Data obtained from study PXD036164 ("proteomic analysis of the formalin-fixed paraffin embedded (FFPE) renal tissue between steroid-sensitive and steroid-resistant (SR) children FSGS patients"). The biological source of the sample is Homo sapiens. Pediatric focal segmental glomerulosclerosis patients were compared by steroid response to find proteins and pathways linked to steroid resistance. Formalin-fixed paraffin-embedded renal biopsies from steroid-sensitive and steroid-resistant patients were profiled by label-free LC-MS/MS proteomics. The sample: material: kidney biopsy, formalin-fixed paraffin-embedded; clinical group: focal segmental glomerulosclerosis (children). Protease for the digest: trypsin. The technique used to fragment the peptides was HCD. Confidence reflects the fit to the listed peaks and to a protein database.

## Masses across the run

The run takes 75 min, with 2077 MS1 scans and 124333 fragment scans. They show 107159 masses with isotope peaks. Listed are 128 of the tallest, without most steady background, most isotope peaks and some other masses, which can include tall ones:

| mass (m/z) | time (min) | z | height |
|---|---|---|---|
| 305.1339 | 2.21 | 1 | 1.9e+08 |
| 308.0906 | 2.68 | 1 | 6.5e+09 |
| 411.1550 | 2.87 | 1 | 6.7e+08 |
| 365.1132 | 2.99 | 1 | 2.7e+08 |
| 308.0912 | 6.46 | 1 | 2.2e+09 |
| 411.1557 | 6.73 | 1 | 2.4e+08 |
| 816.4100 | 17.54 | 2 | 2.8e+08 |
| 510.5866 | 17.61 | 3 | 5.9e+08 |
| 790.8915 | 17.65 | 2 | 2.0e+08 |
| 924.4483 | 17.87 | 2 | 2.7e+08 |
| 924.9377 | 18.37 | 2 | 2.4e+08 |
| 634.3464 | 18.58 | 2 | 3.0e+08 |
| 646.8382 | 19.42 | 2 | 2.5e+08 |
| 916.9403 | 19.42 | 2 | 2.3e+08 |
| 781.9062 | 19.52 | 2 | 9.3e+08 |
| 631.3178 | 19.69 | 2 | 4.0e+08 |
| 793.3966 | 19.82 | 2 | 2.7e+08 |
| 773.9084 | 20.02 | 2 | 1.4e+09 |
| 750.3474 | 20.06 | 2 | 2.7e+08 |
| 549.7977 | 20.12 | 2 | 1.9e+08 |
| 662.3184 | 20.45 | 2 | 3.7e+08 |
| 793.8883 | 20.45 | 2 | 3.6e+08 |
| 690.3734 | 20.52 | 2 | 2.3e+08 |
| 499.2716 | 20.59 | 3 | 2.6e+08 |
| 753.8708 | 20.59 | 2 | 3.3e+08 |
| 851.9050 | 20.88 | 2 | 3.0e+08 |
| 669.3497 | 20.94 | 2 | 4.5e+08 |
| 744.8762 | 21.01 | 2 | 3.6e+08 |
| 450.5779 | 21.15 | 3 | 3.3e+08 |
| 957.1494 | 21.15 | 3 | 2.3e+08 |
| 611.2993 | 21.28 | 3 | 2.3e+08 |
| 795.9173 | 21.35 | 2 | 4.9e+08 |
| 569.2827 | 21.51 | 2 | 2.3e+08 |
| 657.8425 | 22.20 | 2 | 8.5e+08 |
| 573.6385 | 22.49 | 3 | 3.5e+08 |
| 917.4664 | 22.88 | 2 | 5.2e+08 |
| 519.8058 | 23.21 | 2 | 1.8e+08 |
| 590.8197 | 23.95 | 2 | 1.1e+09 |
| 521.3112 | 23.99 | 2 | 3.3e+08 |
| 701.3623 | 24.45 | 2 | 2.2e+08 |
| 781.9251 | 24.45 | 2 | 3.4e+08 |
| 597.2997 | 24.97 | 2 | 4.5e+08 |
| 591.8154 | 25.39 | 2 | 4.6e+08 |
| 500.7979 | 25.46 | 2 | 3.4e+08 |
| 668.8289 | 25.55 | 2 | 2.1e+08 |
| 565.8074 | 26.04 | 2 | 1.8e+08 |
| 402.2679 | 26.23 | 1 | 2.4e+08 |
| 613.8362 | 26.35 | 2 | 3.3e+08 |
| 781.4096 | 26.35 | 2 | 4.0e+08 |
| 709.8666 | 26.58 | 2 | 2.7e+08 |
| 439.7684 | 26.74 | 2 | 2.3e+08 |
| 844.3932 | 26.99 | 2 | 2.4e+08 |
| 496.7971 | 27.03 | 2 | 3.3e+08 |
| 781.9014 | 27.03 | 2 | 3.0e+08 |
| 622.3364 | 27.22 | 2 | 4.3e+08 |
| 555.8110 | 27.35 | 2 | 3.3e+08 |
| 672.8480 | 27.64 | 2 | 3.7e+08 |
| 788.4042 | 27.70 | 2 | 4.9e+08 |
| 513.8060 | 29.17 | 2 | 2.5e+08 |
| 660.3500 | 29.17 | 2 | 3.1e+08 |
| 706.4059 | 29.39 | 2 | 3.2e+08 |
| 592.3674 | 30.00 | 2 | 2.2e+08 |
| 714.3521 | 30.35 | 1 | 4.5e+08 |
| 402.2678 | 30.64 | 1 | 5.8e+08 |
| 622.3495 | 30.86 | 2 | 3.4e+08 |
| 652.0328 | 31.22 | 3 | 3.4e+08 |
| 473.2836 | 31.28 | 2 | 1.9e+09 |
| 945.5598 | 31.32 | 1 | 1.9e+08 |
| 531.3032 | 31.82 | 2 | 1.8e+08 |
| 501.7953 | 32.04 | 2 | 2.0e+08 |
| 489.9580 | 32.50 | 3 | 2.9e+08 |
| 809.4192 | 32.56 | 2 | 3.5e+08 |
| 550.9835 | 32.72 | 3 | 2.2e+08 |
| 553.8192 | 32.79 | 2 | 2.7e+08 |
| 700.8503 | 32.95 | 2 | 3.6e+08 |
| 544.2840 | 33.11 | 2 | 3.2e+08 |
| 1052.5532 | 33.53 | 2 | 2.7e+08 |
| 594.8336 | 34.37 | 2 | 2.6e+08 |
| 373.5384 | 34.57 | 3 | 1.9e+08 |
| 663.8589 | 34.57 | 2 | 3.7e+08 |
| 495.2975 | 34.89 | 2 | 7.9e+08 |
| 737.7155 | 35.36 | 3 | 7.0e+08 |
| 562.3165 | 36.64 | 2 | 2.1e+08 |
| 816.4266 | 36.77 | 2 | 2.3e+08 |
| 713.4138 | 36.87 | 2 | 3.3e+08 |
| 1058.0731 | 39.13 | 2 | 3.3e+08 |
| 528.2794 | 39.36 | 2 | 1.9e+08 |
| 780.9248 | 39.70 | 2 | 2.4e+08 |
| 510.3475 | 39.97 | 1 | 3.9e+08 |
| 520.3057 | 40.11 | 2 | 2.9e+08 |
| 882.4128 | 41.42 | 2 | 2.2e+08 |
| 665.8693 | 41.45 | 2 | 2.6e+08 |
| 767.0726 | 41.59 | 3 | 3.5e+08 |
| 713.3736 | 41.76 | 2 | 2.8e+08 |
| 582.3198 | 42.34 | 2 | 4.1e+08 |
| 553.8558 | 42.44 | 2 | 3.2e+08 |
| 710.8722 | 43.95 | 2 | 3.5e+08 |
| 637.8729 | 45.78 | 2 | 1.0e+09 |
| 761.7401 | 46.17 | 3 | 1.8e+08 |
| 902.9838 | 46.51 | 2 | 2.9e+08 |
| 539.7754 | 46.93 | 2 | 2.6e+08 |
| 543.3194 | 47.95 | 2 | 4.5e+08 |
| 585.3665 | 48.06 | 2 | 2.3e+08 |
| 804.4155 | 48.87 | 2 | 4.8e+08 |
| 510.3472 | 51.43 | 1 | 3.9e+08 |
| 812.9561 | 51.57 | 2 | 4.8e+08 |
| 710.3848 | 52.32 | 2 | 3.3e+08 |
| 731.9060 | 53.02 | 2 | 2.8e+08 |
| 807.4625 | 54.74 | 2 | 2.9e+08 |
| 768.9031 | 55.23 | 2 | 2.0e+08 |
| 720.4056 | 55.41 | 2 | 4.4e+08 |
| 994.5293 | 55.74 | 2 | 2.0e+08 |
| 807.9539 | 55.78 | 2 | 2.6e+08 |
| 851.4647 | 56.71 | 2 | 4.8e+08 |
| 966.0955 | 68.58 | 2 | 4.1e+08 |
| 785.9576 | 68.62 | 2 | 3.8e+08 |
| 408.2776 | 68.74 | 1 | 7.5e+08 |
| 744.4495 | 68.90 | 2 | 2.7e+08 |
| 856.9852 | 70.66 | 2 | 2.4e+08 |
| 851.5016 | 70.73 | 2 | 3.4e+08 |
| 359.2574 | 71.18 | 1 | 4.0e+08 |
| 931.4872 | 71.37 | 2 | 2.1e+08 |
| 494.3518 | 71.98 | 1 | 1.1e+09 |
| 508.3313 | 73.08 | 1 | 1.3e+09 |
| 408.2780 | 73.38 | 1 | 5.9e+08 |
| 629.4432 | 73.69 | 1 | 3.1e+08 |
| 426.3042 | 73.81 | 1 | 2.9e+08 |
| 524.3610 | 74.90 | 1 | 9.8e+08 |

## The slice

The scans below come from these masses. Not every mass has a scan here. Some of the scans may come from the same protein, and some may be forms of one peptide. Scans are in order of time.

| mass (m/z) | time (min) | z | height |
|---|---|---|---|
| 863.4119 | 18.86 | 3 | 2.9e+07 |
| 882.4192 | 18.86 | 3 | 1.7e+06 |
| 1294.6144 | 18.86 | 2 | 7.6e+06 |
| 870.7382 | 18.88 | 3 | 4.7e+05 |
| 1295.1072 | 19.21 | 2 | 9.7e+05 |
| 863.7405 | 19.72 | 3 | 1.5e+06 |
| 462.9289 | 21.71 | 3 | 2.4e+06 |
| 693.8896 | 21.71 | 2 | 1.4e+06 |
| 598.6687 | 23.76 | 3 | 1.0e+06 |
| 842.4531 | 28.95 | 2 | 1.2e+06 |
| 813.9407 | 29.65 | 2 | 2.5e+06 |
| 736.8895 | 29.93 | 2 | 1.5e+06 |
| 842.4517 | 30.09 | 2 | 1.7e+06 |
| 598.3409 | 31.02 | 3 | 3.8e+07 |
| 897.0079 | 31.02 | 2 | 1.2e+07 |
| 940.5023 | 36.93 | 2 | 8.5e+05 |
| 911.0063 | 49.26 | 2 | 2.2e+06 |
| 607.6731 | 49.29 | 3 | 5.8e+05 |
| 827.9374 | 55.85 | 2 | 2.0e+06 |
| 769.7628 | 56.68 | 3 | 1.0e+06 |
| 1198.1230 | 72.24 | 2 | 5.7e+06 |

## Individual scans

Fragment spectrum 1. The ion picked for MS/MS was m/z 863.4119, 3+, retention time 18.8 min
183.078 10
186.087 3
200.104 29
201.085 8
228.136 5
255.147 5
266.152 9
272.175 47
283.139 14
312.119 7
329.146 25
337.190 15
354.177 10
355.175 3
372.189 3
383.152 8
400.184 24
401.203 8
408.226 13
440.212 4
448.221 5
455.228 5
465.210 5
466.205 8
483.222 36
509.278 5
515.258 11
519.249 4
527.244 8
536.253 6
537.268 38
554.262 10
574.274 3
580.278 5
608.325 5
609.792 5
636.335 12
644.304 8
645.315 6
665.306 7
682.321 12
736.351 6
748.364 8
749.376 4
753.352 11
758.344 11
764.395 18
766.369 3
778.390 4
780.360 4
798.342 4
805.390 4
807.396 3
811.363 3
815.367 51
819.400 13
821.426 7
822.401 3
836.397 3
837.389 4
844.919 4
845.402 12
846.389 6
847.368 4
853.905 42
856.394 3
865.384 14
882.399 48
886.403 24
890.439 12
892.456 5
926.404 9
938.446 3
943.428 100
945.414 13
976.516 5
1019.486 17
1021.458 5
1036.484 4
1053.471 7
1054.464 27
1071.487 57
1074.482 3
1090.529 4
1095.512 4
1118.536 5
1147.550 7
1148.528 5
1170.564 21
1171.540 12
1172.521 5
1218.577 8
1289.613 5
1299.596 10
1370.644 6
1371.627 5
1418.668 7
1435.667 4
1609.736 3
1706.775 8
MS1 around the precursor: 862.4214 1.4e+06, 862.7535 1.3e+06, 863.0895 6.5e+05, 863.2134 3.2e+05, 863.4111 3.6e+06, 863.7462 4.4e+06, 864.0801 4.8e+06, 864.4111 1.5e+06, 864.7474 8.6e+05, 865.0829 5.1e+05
First choice: AQEAPGQAEPPAAAEVQGAGNENEPR
Confidence in the match: 0.99
Also possible: none found
Peak assignments:
183.078	b2-NH3
186.087	internal-GQ
200.104	b2
228.136	internal-VQ
255.147	y2-NH3
266.152	internal-PPA
272.175	y2
312.119	b3-NH3
329.146	b3
337.190	internal-PPAA
354.177	internal-APGQ
372.189	a4
383.152	b4-NH3
400.184	b4
408.226	internal-PPAAA
440.212	internal-PAAAE
483.222	internal-PGQAE
515.258	y4
527.244	y10-H2O^2
536.253	y10^2
537.268	internal-PPAAAE
554.262	b6
580.278	internal-PGQAEP
644.304	y5
682.321	b7
753.352	b8
758.344	y6
798.342	y7-NH3
805.390	y16^2
815.367	y7
844.919	y17-H2O^2
845.402	y17-NH3^2
853.905	y17^2
865.384	b9-NH3
882.399	b9
886.403	y8
926.404	y9-NH3
943.428	y9
1053.471	y10-H2O
1054.464	y10-NH3
1071.487	y10
1147.550	b12
1170.564	y11
1218.577	b13
1289.613	b14
1299.596	y12
1370.644	y13
1418.668	b15
1609.736	y16

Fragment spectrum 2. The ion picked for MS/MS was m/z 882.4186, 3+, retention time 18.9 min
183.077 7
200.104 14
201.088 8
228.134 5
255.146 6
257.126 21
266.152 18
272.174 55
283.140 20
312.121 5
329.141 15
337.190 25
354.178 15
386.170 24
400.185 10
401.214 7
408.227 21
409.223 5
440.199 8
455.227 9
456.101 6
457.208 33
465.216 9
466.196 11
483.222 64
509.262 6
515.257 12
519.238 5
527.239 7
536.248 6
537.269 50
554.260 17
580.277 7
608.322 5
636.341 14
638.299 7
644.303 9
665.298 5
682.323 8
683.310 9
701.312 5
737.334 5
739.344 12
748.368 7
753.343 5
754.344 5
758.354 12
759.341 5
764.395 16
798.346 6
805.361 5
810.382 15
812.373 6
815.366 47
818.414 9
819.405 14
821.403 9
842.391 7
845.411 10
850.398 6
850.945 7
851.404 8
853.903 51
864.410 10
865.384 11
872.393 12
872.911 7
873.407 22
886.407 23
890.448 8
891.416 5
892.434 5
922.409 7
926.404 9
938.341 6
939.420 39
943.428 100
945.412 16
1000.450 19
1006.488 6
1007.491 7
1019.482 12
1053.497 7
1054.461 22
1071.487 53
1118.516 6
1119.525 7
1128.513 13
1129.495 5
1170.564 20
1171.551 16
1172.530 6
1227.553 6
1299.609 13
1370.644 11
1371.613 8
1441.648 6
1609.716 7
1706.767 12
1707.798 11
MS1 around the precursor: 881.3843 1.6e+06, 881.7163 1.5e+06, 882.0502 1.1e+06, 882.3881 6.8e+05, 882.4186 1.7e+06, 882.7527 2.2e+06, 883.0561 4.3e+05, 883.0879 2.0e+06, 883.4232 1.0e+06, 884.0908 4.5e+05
First choice: [Carbamidomethyl]-AQEAPGQAEPPAAAEVQGAGNENEPR
Confidence in the match: 0.50
Also possible: AQE[Carbamidomethyl]APGQAEPPAAAEVQGAGNENEPR (0.15)
The site of the modification is ambiguous.
Peak assignments under the best match:
183.077	internal-EA-H2O
200.104	internal-QA
201.088	internal-EA
228.134	internal-VQ
255.146	y2-NH3
257.126	b2
266.152	internal-PPA
272.174	y2
283.140	internal-PGQ
337.190	internal-PPAA
354.178	internal-APGQ
386.170	b3
401.214	y3
408.227	internal-PPAAA
457.208	b4
483.222	internal-PGQAE
515.257	y4
527.239	y10-H2O^2
536.248	y10^2
537.269	internal-PPAAAE
554.260	b5
580.277	internal-PGQAEP
644.303	y5
739.344	b7
758.354	y6
798.346	y7-NH3
810.382	b8
815.366	y7
845.411	y17-NH3^2
853.903	y17^2
886.407	y8
922.409	b9-NH3
926.404	y9-NH3
939.420	b9
943.428	y9
1053.497	y10-H2O
1054.461	y10-NH3
1071.487	y10
1170.564	y11
1299.609	y12
1370.644	y13
1441.648	y14

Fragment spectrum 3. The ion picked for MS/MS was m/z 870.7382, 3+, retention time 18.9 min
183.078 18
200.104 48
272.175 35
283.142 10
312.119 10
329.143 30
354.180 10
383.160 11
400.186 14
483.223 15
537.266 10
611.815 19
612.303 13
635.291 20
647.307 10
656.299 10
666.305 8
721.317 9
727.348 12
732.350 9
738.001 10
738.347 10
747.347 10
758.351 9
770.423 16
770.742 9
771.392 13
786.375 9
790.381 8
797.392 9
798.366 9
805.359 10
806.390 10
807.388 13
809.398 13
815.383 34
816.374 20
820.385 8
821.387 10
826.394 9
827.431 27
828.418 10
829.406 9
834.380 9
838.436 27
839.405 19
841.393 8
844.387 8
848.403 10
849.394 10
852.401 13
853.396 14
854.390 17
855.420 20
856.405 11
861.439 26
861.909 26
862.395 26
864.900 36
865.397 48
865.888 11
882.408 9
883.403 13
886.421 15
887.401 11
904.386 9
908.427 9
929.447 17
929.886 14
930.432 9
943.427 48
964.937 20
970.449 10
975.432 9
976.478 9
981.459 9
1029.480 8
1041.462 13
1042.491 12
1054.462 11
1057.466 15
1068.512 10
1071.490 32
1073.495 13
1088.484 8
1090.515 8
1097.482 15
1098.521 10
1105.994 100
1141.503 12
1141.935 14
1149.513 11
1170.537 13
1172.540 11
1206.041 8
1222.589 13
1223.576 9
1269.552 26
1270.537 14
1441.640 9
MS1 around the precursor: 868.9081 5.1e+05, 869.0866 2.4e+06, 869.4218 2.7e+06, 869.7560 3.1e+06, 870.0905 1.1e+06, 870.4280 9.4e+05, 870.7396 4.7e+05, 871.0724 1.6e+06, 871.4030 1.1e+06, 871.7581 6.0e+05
First choice: no confident match

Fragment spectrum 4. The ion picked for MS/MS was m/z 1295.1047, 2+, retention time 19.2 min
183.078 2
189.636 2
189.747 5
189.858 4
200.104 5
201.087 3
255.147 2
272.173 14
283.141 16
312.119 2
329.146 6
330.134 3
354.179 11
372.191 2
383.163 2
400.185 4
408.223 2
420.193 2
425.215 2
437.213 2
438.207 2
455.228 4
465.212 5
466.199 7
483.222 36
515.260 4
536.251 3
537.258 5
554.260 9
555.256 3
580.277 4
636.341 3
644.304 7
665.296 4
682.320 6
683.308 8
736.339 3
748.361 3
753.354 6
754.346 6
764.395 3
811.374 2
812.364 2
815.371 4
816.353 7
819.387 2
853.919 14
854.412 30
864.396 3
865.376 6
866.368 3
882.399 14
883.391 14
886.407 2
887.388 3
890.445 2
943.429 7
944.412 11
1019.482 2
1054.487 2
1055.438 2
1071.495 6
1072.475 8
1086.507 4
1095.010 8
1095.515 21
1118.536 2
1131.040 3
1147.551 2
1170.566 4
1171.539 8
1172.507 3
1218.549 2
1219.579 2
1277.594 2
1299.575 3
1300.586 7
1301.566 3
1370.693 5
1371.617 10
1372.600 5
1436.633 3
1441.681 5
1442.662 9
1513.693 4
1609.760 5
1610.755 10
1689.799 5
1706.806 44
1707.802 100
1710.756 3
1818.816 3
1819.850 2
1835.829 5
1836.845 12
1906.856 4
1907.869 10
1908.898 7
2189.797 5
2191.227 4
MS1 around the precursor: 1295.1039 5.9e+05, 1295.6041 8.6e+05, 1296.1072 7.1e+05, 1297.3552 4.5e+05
Against scan 1, this peptide measures about 0.98 Da heavier. The peaks in common include scan 1's b6, b7, b8, b9, b12, y2, y4 and y5. Shifted by that mass: scan 1's y7 to 816.353, y8 to 887.388, y9 to 944.412, y10 to 1072.475, y11 to 1171.539.
First choice: AQEAPGQAEPPAAAEVQGAGN[Deamidated]ENEPR
Confidence in the match: 0.70
Also possible: AQEAPGQAEPPAAAEVQ[Deamidated]GAGNENEPR (0.25)
The site of the modification is ambiguous.
Peak assignments under the best match:
183.078	b2-NH3
200.104	b2
201.087	internal-EA
255.147	y2-NH3
272.173	y2
283.141	internal-PGQ
312.119	b3-NH3
329.146	b3
354.179	internal-APGQ
372.191	a4
383.163	b4-NH3
400.185	b4
483.222	internal-PGQAE
515.260	y4
536.251	b6-H2O
554.260	b6
580.277	internal-PGQAEP
644.304	y5
665.296	b7-NH3
682.320	b7
736.339	b8-NH3
753.354	b8
816.353	y7
854.412	y17^2
864.396	b9-H2O
865.376	b9-NH3
882.399	b9
887.388	y8
944.412	y9
1055.438	y10-NH3
1072.475	y10
1086.507	y22-H2O^2
1095.515	y22^2
1131.040	y23^2
1147.551	b12
1171.539	y11
1300.586	y12
1371.617	y13
1442.662	y14
1513.693	y15
1610.755	y16
1689.799	y17-H2O
1707.802	y17
1818.816	y18-H2O
1836.845	y18
1907.869	y19

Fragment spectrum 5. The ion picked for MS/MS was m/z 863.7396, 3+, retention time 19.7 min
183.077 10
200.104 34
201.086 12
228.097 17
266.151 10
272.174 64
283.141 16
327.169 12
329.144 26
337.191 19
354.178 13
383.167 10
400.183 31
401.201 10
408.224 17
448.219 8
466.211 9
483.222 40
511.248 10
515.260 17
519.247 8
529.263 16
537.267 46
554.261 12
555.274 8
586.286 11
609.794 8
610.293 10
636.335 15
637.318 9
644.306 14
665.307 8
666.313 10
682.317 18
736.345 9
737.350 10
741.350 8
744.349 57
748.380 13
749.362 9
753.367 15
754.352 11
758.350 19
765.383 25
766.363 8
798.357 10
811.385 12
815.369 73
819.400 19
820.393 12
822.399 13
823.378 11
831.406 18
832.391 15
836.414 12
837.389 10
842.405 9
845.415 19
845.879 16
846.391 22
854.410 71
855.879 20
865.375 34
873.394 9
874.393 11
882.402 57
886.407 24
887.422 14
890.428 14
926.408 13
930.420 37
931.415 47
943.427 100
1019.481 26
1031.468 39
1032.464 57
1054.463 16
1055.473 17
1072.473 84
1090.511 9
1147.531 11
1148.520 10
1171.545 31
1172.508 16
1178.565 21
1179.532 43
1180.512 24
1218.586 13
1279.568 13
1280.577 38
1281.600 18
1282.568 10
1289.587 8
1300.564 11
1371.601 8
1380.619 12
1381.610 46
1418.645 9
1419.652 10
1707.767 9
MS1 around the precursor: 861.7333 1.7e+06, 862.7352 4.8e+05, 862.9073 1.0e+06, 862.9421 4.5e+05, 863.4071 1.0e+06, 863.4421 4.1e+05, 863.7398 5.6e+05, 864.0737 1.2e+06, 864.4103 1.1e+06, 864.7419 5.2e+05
Against scan 1, the neutral mass is about 0.98 Da heavier. The peaks in common include scan 1's b15, y2, y4, y5, y6, y7, y8 and y9. Moved by the same mass, divided by the ion's charge: scan 1's y10 to 1072.473, y11 to 1171.545, y12 to 1300.564, y13 to 1371.601, y17^2 to 854.410.
First choice: AQEAPGQAEPPAAAEVQ[Deamidated]GAGNENEPR
Confidence in the match: 0.99
Also possible: none found
Peak assignments:
183.077	b2-NH3
200.104	b2
266.151	internal-PPA
272.174	y2
283.141	internal-PGQ
329.144	b3
337.191	internal-PPAA
354.178	internal-APGQ
400.183	b4
408.224	internal-PPAAA
483.222	internal-PGQAE
515.260	y4
537.267	internal-PPAAAE
554.261	b6
644.306	y5
682.317	b7
753.367	b8
754.352	y23^3
758.350	y6
798.357	y7-NH3
815.369	y7
845.415	y17-H2O^2
845.879	y17-NH3^2
854.410	y17^2
865.375	b9-NH3
882.402	b9
886.407	y8
926.408	y9-NH3
943.427	y9
1054.463	y10-H2O
1055.473	y10-H2O iso1
1072.473	y10
1147.531	b12
1171.545	y11
1218.586	b13
1282.568	y12-H2O
1300.564	y12
1371.601	y13
1418.645	b15
1419.652	b15 iso1

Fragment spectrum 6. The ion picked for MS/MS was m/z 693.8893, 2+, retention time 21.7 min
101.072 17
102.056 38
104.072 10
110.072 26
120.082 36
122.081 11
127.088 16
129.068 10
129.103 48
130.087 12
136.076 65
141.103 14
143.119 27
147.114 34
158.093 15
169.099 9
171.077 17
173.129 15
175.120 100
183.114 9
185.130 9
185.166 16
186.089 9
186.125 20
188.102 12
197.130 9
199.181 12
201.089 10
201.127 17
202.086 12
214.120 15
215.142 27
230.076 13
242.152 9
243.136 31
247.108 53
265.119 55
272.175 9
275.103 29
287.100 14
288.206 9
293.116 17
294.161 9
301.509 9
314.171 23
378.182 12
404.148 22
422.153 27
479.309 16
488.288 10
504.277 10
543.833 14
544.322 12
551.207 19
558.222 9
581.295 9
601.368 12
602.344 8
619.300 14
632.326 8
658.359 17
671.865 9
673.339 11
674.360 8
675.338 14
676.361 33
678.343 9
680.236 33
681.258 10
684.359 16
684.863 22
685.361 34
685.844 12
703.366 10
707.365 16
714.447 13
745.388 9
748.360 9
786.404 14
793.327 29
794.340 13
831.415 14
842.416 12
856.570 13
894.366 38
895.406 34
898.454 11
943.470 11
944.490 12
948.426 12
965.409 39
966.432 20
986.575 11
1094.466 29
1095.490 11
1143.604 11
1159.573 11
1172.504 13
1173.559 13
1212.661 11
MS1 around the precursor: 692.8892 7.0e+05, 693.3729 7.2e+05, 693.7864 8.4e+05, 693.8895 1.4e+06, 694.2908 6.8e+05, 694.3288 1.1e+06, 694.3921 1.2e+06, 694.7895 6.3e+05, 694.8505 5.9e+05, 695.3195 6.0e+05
First choice: AGGDETK[Methyl]LLVVDR
Confidence in the match: 0.90
Also possible: none found
Peak assignments:
101.072	a2
102.056	imm E
129.068	b2
158.093	a3
175.120	y1
186.089	b3
479.309	y8^2
488.288	y4
543.833	y9^2
601.368	y5
658.359	y12^2
685.361	p-NH3^2
714.447	y6
786.404	b8
856.570	y7
1212.661	b12

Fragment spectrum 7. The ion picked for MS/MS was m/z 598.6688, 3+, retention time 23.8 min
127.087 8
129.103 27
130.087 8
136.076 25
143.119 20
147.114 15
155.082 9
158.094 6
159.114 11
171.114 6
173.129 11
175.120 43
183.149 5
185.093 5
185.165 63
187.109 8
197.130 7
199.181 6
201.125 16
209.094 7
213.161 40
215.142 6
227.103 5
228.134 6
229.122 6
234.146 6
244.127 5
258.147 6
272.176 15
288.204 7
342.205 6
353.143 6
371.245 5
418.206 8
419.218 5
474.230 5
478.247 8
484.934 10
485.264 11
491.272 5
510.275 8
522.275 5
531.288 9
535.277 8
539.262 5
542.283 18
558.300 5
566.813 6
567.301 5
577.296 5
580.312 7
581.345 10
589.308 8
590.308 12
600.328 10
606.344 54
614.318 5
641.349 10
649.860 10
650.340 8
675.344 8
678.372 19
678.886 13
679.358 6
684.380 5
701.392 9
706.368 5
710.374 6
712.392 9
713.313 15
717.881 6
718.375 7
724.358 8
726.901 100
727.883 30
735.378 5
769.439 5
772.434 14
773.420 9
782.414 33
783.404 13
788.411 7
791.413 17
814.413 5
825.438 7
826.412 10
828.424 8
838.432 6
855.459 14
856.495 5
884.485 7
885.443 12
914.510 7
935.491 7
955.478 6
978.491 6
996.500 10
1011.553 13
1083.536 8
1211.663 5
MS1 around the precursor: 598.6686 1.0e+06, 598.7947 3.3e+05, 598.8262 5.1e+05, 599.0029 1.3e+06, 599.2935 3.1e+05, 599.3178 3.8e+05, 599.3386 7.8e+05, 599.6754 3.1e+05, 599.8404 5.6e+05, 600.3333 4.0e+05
First choice: LVEPGSPAEK[Methyl]AGLLAGDR
Confidence in the match: 0.65
Also possible: LVEPGSPAE[Methyl]KAGLLAGDR (0.20)
The site of the modification is ambiguous.
Peak assignments under the best match:
127.087	internal-PG-CO
143.119	internal-GL-CO
155.082	internal-PG
158.094	y1-NH3
171.114	internal-GL
175.120	y1
185.093	internal-SP
185.165	a2
201.125	internal-VE-CO
209.094	internal-EP-H2O
213.161	b2
227.103	internal-EP
229.122	internal-VE
342.205	b3
418.206	y4
484.934	y15^3
531.288	y5
566.813	b12-H2O^2
567.301	b12-NH3^2
606.344	y12^2
641.349	y13-NH3^2
649.860	y13^2
678.372	y14^2
701.392	y7
718.375	y15-NH3^2
726.901	y15^2
772.434	y8
782.414	y16-H2O^2
791.413	y16^2

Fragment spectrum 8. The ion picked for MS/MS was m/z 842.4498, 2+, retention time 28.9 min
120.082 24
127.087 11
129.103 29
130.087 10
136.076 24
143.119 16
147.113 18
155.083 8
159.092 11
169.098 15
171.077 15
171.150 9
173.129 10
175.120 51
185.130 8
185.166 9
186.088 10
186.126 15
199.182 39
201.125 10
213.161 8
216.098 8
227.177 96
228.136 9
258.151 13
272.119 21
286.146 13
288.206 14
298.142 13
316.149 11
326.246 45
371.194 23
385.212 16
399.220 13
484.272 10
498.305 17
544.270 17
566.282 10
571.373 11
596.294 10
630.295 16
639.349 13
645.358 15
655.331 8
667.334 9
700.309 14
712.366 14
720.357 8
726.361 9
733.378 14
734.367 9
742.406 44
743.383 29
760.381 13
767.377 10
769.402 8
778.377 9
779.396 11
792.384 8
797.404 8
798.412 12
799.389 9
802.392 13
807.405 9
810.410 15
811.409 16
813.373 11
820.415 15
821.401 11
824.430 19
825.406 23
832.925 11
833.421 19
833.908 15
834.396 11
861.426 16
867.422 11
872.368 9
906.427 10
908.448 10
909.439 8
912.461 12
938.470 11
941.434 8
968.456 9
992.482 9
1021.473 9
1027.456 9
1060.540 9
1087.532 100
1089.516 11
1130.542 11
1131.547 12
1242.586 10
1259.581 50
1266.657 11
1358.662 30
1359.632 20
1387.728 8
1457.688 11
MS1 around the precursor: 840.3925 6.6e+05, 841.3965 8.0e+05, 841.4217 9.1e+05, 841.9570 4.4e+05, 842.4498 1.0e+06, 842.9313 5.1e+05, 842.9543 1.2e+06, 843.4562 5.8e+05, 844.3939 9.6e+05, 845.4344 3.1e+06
First choice: LLVVD[Carbamidomethyl]PETDEQLQK
Confidence in the match: 0.90
Also possible: none found
Peak assignments:
129.103	y1-H2O
130.087	y1-NH3
147.113	y1
199.182	a2
227.177	b2
326.246	b3
371.194	internal-VVD[Carbamidomethyl]
498.305	y4-H2O
544.270	y9^2
630.295	y10^2
645.358	y5
720.357	y12-H2O^2
760.381	y6
861.426	y7
1087.532	y9
1259.581	y10
1358.662	y11

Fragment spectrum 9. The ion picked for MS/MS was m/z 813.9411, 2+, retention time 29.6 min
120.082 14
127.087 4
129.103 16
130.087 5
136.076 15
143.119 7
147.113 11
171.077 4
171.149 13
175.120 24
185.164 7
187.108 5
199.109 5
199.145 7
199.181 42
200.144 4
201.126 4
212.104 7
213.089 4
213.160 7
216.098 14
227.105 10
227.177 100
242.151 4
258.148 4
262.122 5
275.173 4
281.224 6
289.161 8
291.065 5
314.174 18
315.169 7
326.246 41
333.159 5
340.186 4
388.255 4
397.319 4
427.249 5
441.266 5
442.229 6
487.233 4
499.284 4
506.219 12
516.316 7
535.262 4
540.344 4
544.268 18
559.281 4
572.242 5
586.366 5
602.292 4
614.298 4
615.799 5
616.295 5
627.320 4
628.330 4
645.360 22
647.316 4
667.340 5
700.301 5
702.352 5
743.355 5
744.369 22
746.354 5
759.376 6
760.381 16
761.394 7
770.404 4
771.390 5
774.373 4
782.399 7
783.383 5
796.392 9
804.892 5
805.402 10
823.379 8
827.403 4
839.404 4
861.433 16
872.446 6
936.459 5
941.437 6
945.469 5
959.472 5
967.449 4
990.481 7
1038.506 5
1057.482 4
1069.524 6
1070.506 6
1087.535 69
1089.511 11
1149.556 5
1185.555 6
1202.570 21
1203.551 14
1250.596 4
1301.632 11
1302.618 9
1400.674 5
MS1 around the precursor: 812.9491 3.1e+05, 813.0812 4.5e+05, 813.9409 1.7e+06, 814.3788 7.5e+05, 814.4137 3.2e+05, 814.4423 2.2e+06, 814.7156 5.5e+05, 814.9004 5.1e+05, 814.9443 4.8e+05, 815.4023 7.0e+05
Compared with scan 8, this peptide measures about 57.02 Da lighter. Shared peaks include scan 8's b2, b3, y1, y5, y6, y7, y9 and y9^2. Shifted by that mass: that scan's y10 to 1202.570, y11 to 1301.632.
First choice: LLVVDPETDEQLQK
Confidence in the match: 0.99
Also possible: none found
Peak assignments:
129.103	y1-H2O
130.087	y1-NH3
147.113	y1
171.149	internal-VV-CO
185.164	internal-LV-CO
199.109	internal-PE-CO
199.145	internal-VV
199.181	a2
213.089	internal-DP
213.160	internal-LV
227.105	internal-PE
227.177	b2
242.151	internal-QL
258.148	y2-NH3
275.173	y2
314.174	internal-VVD
326.246	b3
388.255	y3
487.233	y8-NH3^2
499.284	y4-NH3
516.316	y4
535.262	y9-H2O^2
540.344	b5
544.268	y9^2
628.330	y5-NH3
645.360	y5
743.355	y6-NH3
760.381	y6
861.433	y7
990.481	y8
1069.524	y9-H2O
1070.506	y9-NH3
1087.535	y9
1202.570	y10
1301.632	y11

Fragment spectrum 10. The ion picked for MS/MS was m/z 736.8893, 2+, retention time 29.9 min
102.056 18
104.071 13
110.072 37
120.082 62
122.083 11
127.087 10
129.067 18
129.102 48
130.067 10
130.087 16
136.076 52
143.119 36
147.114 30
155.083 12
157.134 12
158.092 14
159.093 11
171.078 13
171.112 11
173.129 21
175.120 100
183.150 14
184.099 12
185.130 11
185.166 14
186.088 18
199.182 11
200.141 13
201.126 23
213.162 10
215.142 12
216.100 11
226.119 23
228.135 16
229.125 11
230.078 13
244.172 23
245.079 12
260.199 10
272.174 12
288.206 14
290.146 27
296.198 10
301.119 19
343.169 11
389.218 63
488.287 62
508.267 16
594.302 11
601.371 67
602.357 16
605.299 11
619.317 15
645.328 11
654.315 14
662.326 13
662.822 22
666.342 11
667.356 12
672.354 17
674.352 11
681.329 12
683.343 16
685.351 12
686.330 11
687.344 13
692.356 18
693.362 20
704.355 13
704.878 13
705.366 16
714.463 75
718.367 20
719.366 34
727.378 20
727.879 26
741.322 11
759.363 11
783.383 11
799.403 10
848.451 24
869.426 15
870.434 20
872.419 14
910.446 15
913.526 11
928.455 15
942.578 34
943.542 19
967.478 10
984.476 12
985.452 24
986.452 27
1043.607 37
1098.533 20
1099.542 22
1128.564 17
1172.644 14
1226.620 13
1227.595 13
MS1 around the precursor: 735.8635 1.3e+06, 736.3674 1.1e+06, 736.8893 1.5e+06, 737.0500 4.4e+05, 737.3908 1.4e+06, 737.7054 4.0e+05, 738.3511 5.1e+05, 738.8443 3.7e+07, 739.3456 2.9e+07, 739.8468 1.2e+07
Against scan 6, this peptide measures about 86.00 Da heavier. Recurring here: scan 6's b2, b3, y1, y4, y5 and y6. Shifted by that mass: that scan's b8 to 872.419, y7 to 942.578.
First choice: AGGDETK[Succinyl]LLVVDR
Confidence in the match: 0.90
Also possible: none found
Peak assignments:
102.056	imm E
129.067	b2
158.092	a3
175.120	y1
186.088	b3
230.078	internal-GGD
290.146	y2
301.119	b4
389.218	y3
488.287	y4
601.371	y5
692.356	y12-H2O^2
714.463	y6
727.879	p-H2O^2
741.322	b7-H2O
872.419	b8
942.578	y7
967.478	b9-H2O
1043.607	y8
1172.644	y9

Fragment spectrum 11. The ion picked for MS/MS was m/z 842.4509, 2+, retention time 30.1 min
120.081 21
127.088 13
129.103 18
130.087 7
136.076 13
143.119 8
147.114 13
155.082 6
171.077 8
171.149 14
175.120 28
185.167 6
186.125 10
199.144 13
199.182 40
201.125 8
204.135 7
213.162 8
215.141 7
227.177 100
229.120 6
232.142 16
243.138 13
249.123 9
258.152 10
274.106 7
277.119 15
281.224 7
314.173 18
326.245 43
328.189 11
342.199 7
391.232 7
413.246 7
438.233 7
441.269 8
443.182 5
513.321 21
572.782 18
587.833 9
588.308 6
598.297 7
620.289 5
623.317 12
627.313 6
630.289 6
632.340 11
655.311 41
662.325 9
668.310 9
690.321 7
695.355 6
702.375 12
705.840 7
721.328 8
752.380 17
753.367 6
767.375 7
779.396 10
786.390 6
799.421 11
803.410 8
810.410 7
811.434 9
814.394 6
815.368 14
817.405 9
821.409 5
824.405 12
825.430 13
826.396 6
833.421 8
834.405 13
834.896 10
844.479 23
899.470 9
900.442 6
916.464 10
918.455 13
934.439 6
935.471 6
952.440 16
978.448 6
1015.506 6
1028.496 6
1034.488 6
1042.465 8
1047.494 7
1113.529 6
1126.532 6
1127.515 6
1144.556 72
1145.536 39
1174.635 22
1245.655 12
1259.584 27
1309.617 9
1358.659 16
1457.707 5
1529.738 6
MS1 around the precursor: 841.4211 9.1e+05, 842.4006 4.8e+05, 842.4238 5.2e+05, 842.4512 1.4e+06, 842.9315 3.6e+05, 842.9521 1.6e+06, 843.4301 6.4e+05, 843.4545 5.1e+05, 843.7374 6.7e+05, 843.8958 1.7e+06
The same precursor as scan 8. A modification may sit on another residue here, which would move the fragments between the two sites. The peaks in common include that scan's b2, b3, y1, y10, y10^2 and y11.
First choice: LLVVDPETDE[Carbamidomethyl]QLQK
Confidence in the match: 0.65
Also possible: LLVVDPETD[Carbamidomethyl]EQLQK (0.05)
The site of the modification is ambiguous.
Peak assignments under the best match:
129.103	y1-H2O
130.087	y1-NH3
147.114	y1
199.182	a2
227.177	b2
314.173	internal-VVD
326.245	b3
443.182	internal-DPET
572.782	y9^2
630.289	y10^2
702.375	y5
817.405	y6
900.442	y7-H2O
918.455	y7
1047.494	y8
1126.532	y9-H2O
1127.515	y9-NH3
1144.556	y9
1259.584	y10
1358.659	y11
1457.707	y12

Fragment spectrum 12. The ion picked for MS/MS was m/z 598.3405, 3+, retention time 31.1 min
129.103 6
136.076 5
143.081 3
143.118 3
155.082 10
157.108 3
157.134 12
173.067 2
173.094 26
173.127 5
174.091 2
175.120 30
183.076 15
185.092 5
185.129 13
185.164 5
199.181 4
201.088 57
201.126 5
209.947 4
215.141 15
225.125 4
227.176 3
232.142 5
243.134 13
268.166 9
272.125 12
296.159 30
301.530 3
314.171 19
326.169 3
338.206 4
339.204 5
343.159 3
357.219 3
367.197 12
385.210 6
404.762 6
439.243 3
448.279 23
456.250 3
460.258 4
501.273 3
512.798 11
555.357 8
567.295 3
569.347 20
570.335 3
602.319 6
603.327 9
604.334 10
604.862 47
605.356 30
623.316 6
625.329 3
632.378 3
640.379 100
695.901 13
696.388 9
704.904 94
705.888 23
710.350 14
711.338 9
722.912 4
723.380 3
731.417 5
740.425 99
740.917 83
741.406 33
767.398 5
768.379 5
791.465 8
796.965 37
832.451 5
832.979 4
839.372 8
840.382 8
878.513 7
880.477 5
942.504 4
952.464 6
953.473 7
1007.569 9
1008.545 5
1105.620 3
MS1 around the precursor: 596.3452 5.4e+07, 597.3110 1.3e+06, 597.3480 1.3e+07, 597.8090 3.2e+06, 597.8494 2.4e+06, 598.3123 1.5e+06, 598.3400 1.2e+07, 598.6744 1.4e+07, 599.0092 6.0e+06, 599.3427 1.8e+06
First choice: EALAEAALESPRPALVR
Confidence in the match: 0.99
Also possible: none found
Peak assignments:
143.081	internal-AA
157.108	y1-H2O
157.134	internal-AL-CO
173.094	a2
175.120	y1
183.076	b2-H2O
185.092	internal-SP
185.129	internal-AL
201.088	b2
215.141	internal-LE-CO
225.125	internal-LE-H2O
243.134	internal-LE
272.125	internal-AEA
296.159	b3-H2O
314.171	b3
367.197	b4-H2O
385.210	b4
404.762	y7^2
448.279	y8^2
512.798	y9^2
555.357	y5
569.347	y10^2
604.862	y11^2
640.379	y12^2
695.901	y13-H2O^2
696.388	y13-NH3^2
704.904	y13^2
731.417	y14-H2O^2
740.425	y14^2
796.965	y15^2
878.513	y8-NH3
1007.569	y9-NH3

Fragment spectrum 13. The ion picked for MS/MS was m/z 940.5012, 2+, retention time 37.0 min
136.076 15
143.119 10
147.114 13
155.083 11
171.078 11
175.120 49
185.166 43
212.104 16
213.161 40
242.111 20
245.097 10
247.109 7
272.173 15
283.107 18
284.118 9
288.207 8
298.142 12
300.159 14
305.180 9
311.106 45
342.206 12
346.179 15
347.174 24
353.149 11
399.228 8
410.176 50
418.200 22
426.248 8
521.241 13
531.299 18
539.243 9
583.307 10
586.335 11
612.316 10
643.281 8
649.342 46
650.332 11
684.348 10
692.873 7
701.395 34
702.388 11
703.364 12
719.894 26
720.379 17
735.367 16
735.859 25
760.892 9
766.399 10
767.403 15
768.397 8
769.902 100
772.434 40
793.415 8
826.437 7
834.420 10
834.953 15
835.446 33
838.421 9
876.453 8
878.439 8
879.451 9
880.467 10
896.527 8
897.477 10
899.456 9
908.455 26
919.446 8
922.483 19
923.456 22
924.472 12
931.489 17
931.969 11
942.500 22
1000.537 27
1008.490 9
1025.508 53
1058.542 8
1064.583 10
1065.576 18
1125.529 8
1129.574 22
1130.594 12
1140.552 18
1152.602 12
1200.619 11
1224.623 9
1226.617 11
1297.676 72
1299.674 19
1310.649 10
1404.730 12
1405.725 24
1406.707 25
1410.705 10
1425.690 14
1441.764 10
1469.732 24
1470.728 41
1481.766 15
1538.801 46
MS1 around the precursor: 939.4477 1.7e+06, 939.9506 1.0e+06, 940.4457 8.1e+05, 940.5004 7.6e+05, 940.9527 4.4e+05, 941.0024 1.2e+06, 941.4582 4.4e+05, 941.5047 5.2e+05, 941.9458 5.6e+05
First choice: LVEPGSPAEK[Succinyl]AGLLAGDR
Confidence in the match: 0.90
Also possible: none found
Peak assignments:
175.120	y1
185.166	a2
213.161	b2
298.142	internal-PAE
342.206	b3
347.174	y3
418.200	y4
531.299	y5
583.307	b6
649.342	y12^2
684.348	y13-NH3^2
701.395	y7
760.892	y15-H2O^2
767.403	b15^2
769.902	y15^2
772.434	y8
834.420	y16^2
931.489	p-H2O^2
931.969	p-NH3^2
1000.537	y9
1129.574	y10
1200.619	y11
1297.676	y12
1538.801	y15

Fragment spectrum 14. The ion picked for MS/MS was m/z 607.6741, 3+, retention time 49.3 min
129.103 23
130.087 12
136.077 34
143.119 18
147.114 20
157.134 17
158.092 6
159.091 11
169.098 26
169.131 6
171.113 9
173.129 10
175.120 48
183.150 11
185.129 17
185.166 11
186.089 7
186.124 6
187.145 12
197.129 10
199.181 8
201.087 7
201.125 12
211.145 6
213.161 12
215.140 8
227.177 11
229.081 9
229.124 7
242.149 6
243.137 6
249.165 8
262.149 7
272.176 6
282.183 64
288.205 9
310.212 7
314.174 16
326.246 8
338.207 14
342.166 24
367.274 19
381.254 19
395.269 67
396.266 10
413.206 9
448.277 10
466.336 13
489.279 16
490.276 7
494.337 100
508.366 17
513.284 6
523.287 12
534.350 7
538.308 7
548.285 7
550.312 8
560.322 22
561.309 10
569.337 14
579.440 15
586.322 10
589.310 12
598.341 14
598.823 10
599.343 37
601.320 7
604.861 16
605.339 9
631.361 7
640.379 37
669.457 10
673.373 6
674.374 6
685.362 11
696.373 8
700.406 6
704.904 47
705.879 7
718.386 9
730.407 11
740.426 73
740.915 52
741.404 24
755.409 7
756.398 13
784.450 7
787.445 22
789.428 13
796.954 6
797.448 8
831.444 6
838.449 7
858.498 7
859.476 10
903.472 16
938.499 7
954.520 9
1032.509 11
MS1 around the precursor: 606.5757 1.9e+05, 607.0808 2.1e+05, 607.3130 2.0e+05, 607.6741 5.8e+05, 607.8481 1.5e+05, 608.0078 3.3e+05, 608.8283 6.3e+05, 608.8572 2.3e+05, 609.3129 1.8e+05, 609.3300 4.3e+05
Relative to scan 12, the neutral mass is about 28.00 Da heavier. The peaks in common include that scan's y1, y8^2, y10^2, y11^2, y12^2, y13^2, y14^2 and y15^2. Shifted by that mass: scan 12's b3 to 342.166, b4 to 413.206.
First choice: [Formyl]-EALAEAALESPRPALVR
Confidence in the match: 0.85
Also possible: none found
Peak assignments:
158.092	y1-NH3
175.120	y1
201.087	a2
229.081	b2
282.183	internal-PAL
314.174	a3
342.166	b3
413.206	b4
448.277	y8^2
569.337	y10^2
604.861	y11^2
631.361	y12-H2O^2
640.379	y12^2
696.373	y13-NH3^2
704.904	y13^2
740.426	y14^2
796.954	y15^2

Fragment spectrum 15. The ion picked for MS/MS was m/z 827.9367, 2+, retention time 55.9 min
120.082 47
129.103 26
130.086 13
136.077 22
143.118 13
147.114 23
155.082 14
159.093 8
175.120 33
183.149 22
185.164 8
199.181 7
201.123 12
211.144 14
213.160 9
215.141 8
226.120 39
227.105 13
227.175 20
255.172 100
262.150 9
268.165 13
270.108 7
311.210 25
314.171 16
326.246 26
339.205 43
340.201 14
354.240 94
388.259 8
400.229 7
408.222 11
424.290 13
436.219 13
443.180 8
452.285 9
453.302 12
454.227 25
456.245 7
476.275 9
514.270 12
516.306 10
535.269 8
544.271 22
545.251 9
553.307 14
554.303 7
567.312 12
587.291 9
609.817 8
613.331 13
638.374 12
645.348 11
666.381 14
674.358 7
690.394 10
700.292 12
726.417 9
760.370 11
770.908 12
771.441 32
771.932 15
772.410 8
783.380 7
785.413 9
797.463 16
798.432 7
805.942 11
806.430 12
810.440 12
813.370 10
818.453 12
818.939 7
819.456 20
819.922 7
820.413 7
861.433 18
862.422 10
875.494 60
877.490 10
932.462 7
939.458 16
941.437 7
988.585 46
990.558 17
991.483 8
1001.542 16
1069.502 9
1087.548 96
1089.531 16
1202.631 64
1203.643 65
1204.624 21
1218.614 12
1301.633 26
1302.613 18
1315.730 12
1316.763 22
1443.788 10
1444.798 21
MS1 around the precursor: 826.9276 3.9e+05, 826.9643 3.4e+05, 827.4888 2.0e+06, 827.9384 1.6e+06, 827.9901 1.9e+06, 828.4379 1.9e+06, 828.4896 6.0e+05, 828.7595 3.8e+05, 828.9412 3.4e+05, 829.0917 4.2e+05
Against scan 9, this peptide measures about 27.99 Da heavier. Shared peaks include that scan's y3, y4, y5, y6, y7, y9, y9^2 and y11. Moved by the same mass: that scan's b2 to 255.172, b3 to 354.240.
First choice: [Formyl]-LLVVDPETDEQLQK
Confidence in the match: 0.85
Also possible: none found
Peak assignments:
129.103	y1-H2O
130.086	y1-NH3
147.114	y1
227.175	a2
255.172	b2
314.171	internal-VVD
326.246	a3
354.240	b3
388.259	y3
443.180	internal-DPET
453.302	b4
516.306	y4
535.269	y9-H2O^2
544.271	y9^2
645.348	y5
760.370	y6
818.939	p-H2O^2
861.433	y7
1069.502	y9-H2O
1087.548	y9
1301.633	y11

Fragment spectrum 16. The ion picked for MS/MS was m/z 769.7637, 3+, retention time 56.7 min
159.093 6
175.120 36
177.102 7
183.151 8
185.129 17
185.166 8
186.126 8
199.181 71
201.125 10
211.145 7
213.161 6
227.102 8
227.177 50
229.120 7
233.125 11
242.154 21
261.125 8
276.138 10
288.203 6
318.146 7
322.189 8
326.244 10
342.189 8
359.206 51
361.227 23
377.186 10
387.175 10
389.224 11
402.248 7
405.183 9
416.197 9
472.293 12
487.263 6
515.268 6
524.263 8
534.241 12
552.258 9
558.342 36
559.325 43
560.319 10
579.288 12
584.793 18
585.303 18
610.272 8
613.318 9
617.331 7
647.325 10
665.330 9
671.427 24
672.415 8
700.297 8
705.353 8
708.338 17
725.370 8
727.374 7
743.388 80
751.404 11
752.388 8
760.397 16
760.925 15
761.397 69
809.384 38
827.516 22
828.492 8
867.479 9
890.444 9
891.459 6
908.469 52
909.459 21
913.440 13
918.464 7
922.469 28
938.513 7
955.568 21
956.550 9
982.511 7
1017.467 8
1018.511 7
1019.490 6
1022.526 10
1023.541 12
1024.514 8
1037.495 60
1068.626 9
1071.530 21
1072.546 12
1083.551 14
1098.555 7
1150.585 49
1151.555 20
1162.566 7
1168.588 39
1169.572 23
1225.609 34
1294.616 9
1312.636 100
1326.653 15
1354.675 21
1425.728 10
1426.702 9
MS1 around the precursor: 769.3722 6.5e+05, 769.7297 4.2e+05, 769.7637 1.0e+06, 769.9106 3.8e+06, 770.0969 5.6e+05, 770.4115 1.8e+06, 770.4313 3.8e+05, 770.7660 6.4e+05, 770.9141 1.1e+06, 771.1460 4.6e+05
Against scan 9, this peptide measures about 680.40 Da heavier. The peaks in common include scan 9's b2 and b3. Moved by the same mass: scan 9's y1 to 827.516 (y7 here), y2 to 955.568 (y8 here).
First choice: LLVVDPETDEQLQK[Formyl]LGVQVR
Confidence in the match: 0.90
Also possible: none found
Peak assignments:
175.120	y1
199.181	a2
227.177	b2
326.244	b3
402.248	y3
558.342	y5
671.427	y6
827.516	y7
867.479	b8
955.568	y8
982.511	b9

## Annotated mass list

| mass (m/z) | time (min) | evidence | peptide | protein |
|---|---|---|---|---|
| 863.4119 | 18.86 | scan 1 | AQEAPGQAEPPAAAEVQGAGNENEPR | NHERF1 |
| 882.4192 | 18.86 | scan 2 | [Carbamidomethyl]-AQEAPGQAEPPAAAEVQGAGNENEPR (only a guess) | NHERF1, if the peptide is right |
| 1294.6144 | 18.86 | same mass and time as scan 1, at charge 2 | AQEAPGQAEPPAAAEVQGAGNENEPR | NHERF1 |
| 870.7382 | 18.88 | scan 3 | unlabelled | - |
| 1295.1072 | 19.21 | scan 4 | AQEAPGQAEPPAAAEVQGAGN[Deamidated]ENEPR (site uncertain) | NHERF1 |
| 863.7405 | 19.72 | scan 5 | AQEAPGQAEPPAAAEVQ[Deamidated]GAGNENEPR | NHERF1 |
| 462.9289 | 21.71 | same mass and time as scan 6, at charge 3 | AGGDETK[Methyl]LLVVDR | NHERF1 |
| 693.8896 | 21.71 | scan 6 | AGGDETK[Methyl]LLVVDR | NHERF1 |
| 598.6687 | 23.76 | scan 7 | LVEPGSPAEK[Methyl]AGLLAGDR (site uncertain) | NHERF1 |
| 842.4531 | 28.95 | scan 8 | LLVVD[Carbamidomethyl]PETDEQLQK | NHERF1 |
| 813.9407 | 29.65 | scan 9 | LLVVDPETDEQLQK | NHERF1 |
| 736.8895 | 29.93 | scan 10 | AGGDETK[Succinyl]LLVVDR | NHERF1 |
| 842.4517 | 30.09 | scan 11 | LLVVDPETDE[Carbamidomethyl]QLQK (uncertain) | NHERF1, if the peptide is right |
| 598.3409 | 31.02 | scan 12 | EALAEAALESPRPALVR | NHERF1 |
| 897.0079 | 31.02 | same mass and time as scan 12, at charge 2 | EALAEAALESPRPALVR | NHERF1 |
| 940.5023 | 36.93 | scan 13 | LVEPGSPAEK[Succinyl]AGLLAGDR | NHERF1 |
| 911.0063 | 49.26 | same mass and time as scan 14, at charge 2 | [Formyl]-EALAEAALESPRPALVR | NHERF1 |
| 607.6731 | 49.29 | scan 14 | [Formyl]-EALAEAALESPRPALVR | NHERF1 |
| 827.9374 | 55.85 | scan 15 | [Formyl]-LLVVDPETDEQLQK | NHERF1 |
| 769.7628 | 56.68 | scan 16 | LLVVDPETDEQLQK[Formyl]LGVQVR | NHERF1 |
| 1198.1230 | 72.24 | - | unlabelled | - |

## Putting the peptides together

- Scans 1, 4, 5, 6, 7, 8, 9, 10, 12, 13, 14, 15 and 16: 6 peptides of Na(+)/H(+) exchange regulatory cofactor NHE-RF1 (NHERF1, O14745). These scans cover residues 41-58, 88-107, 113-138, 221-233 and 271-287 of its 358 residues. Scans 2 and 11 may belong here too.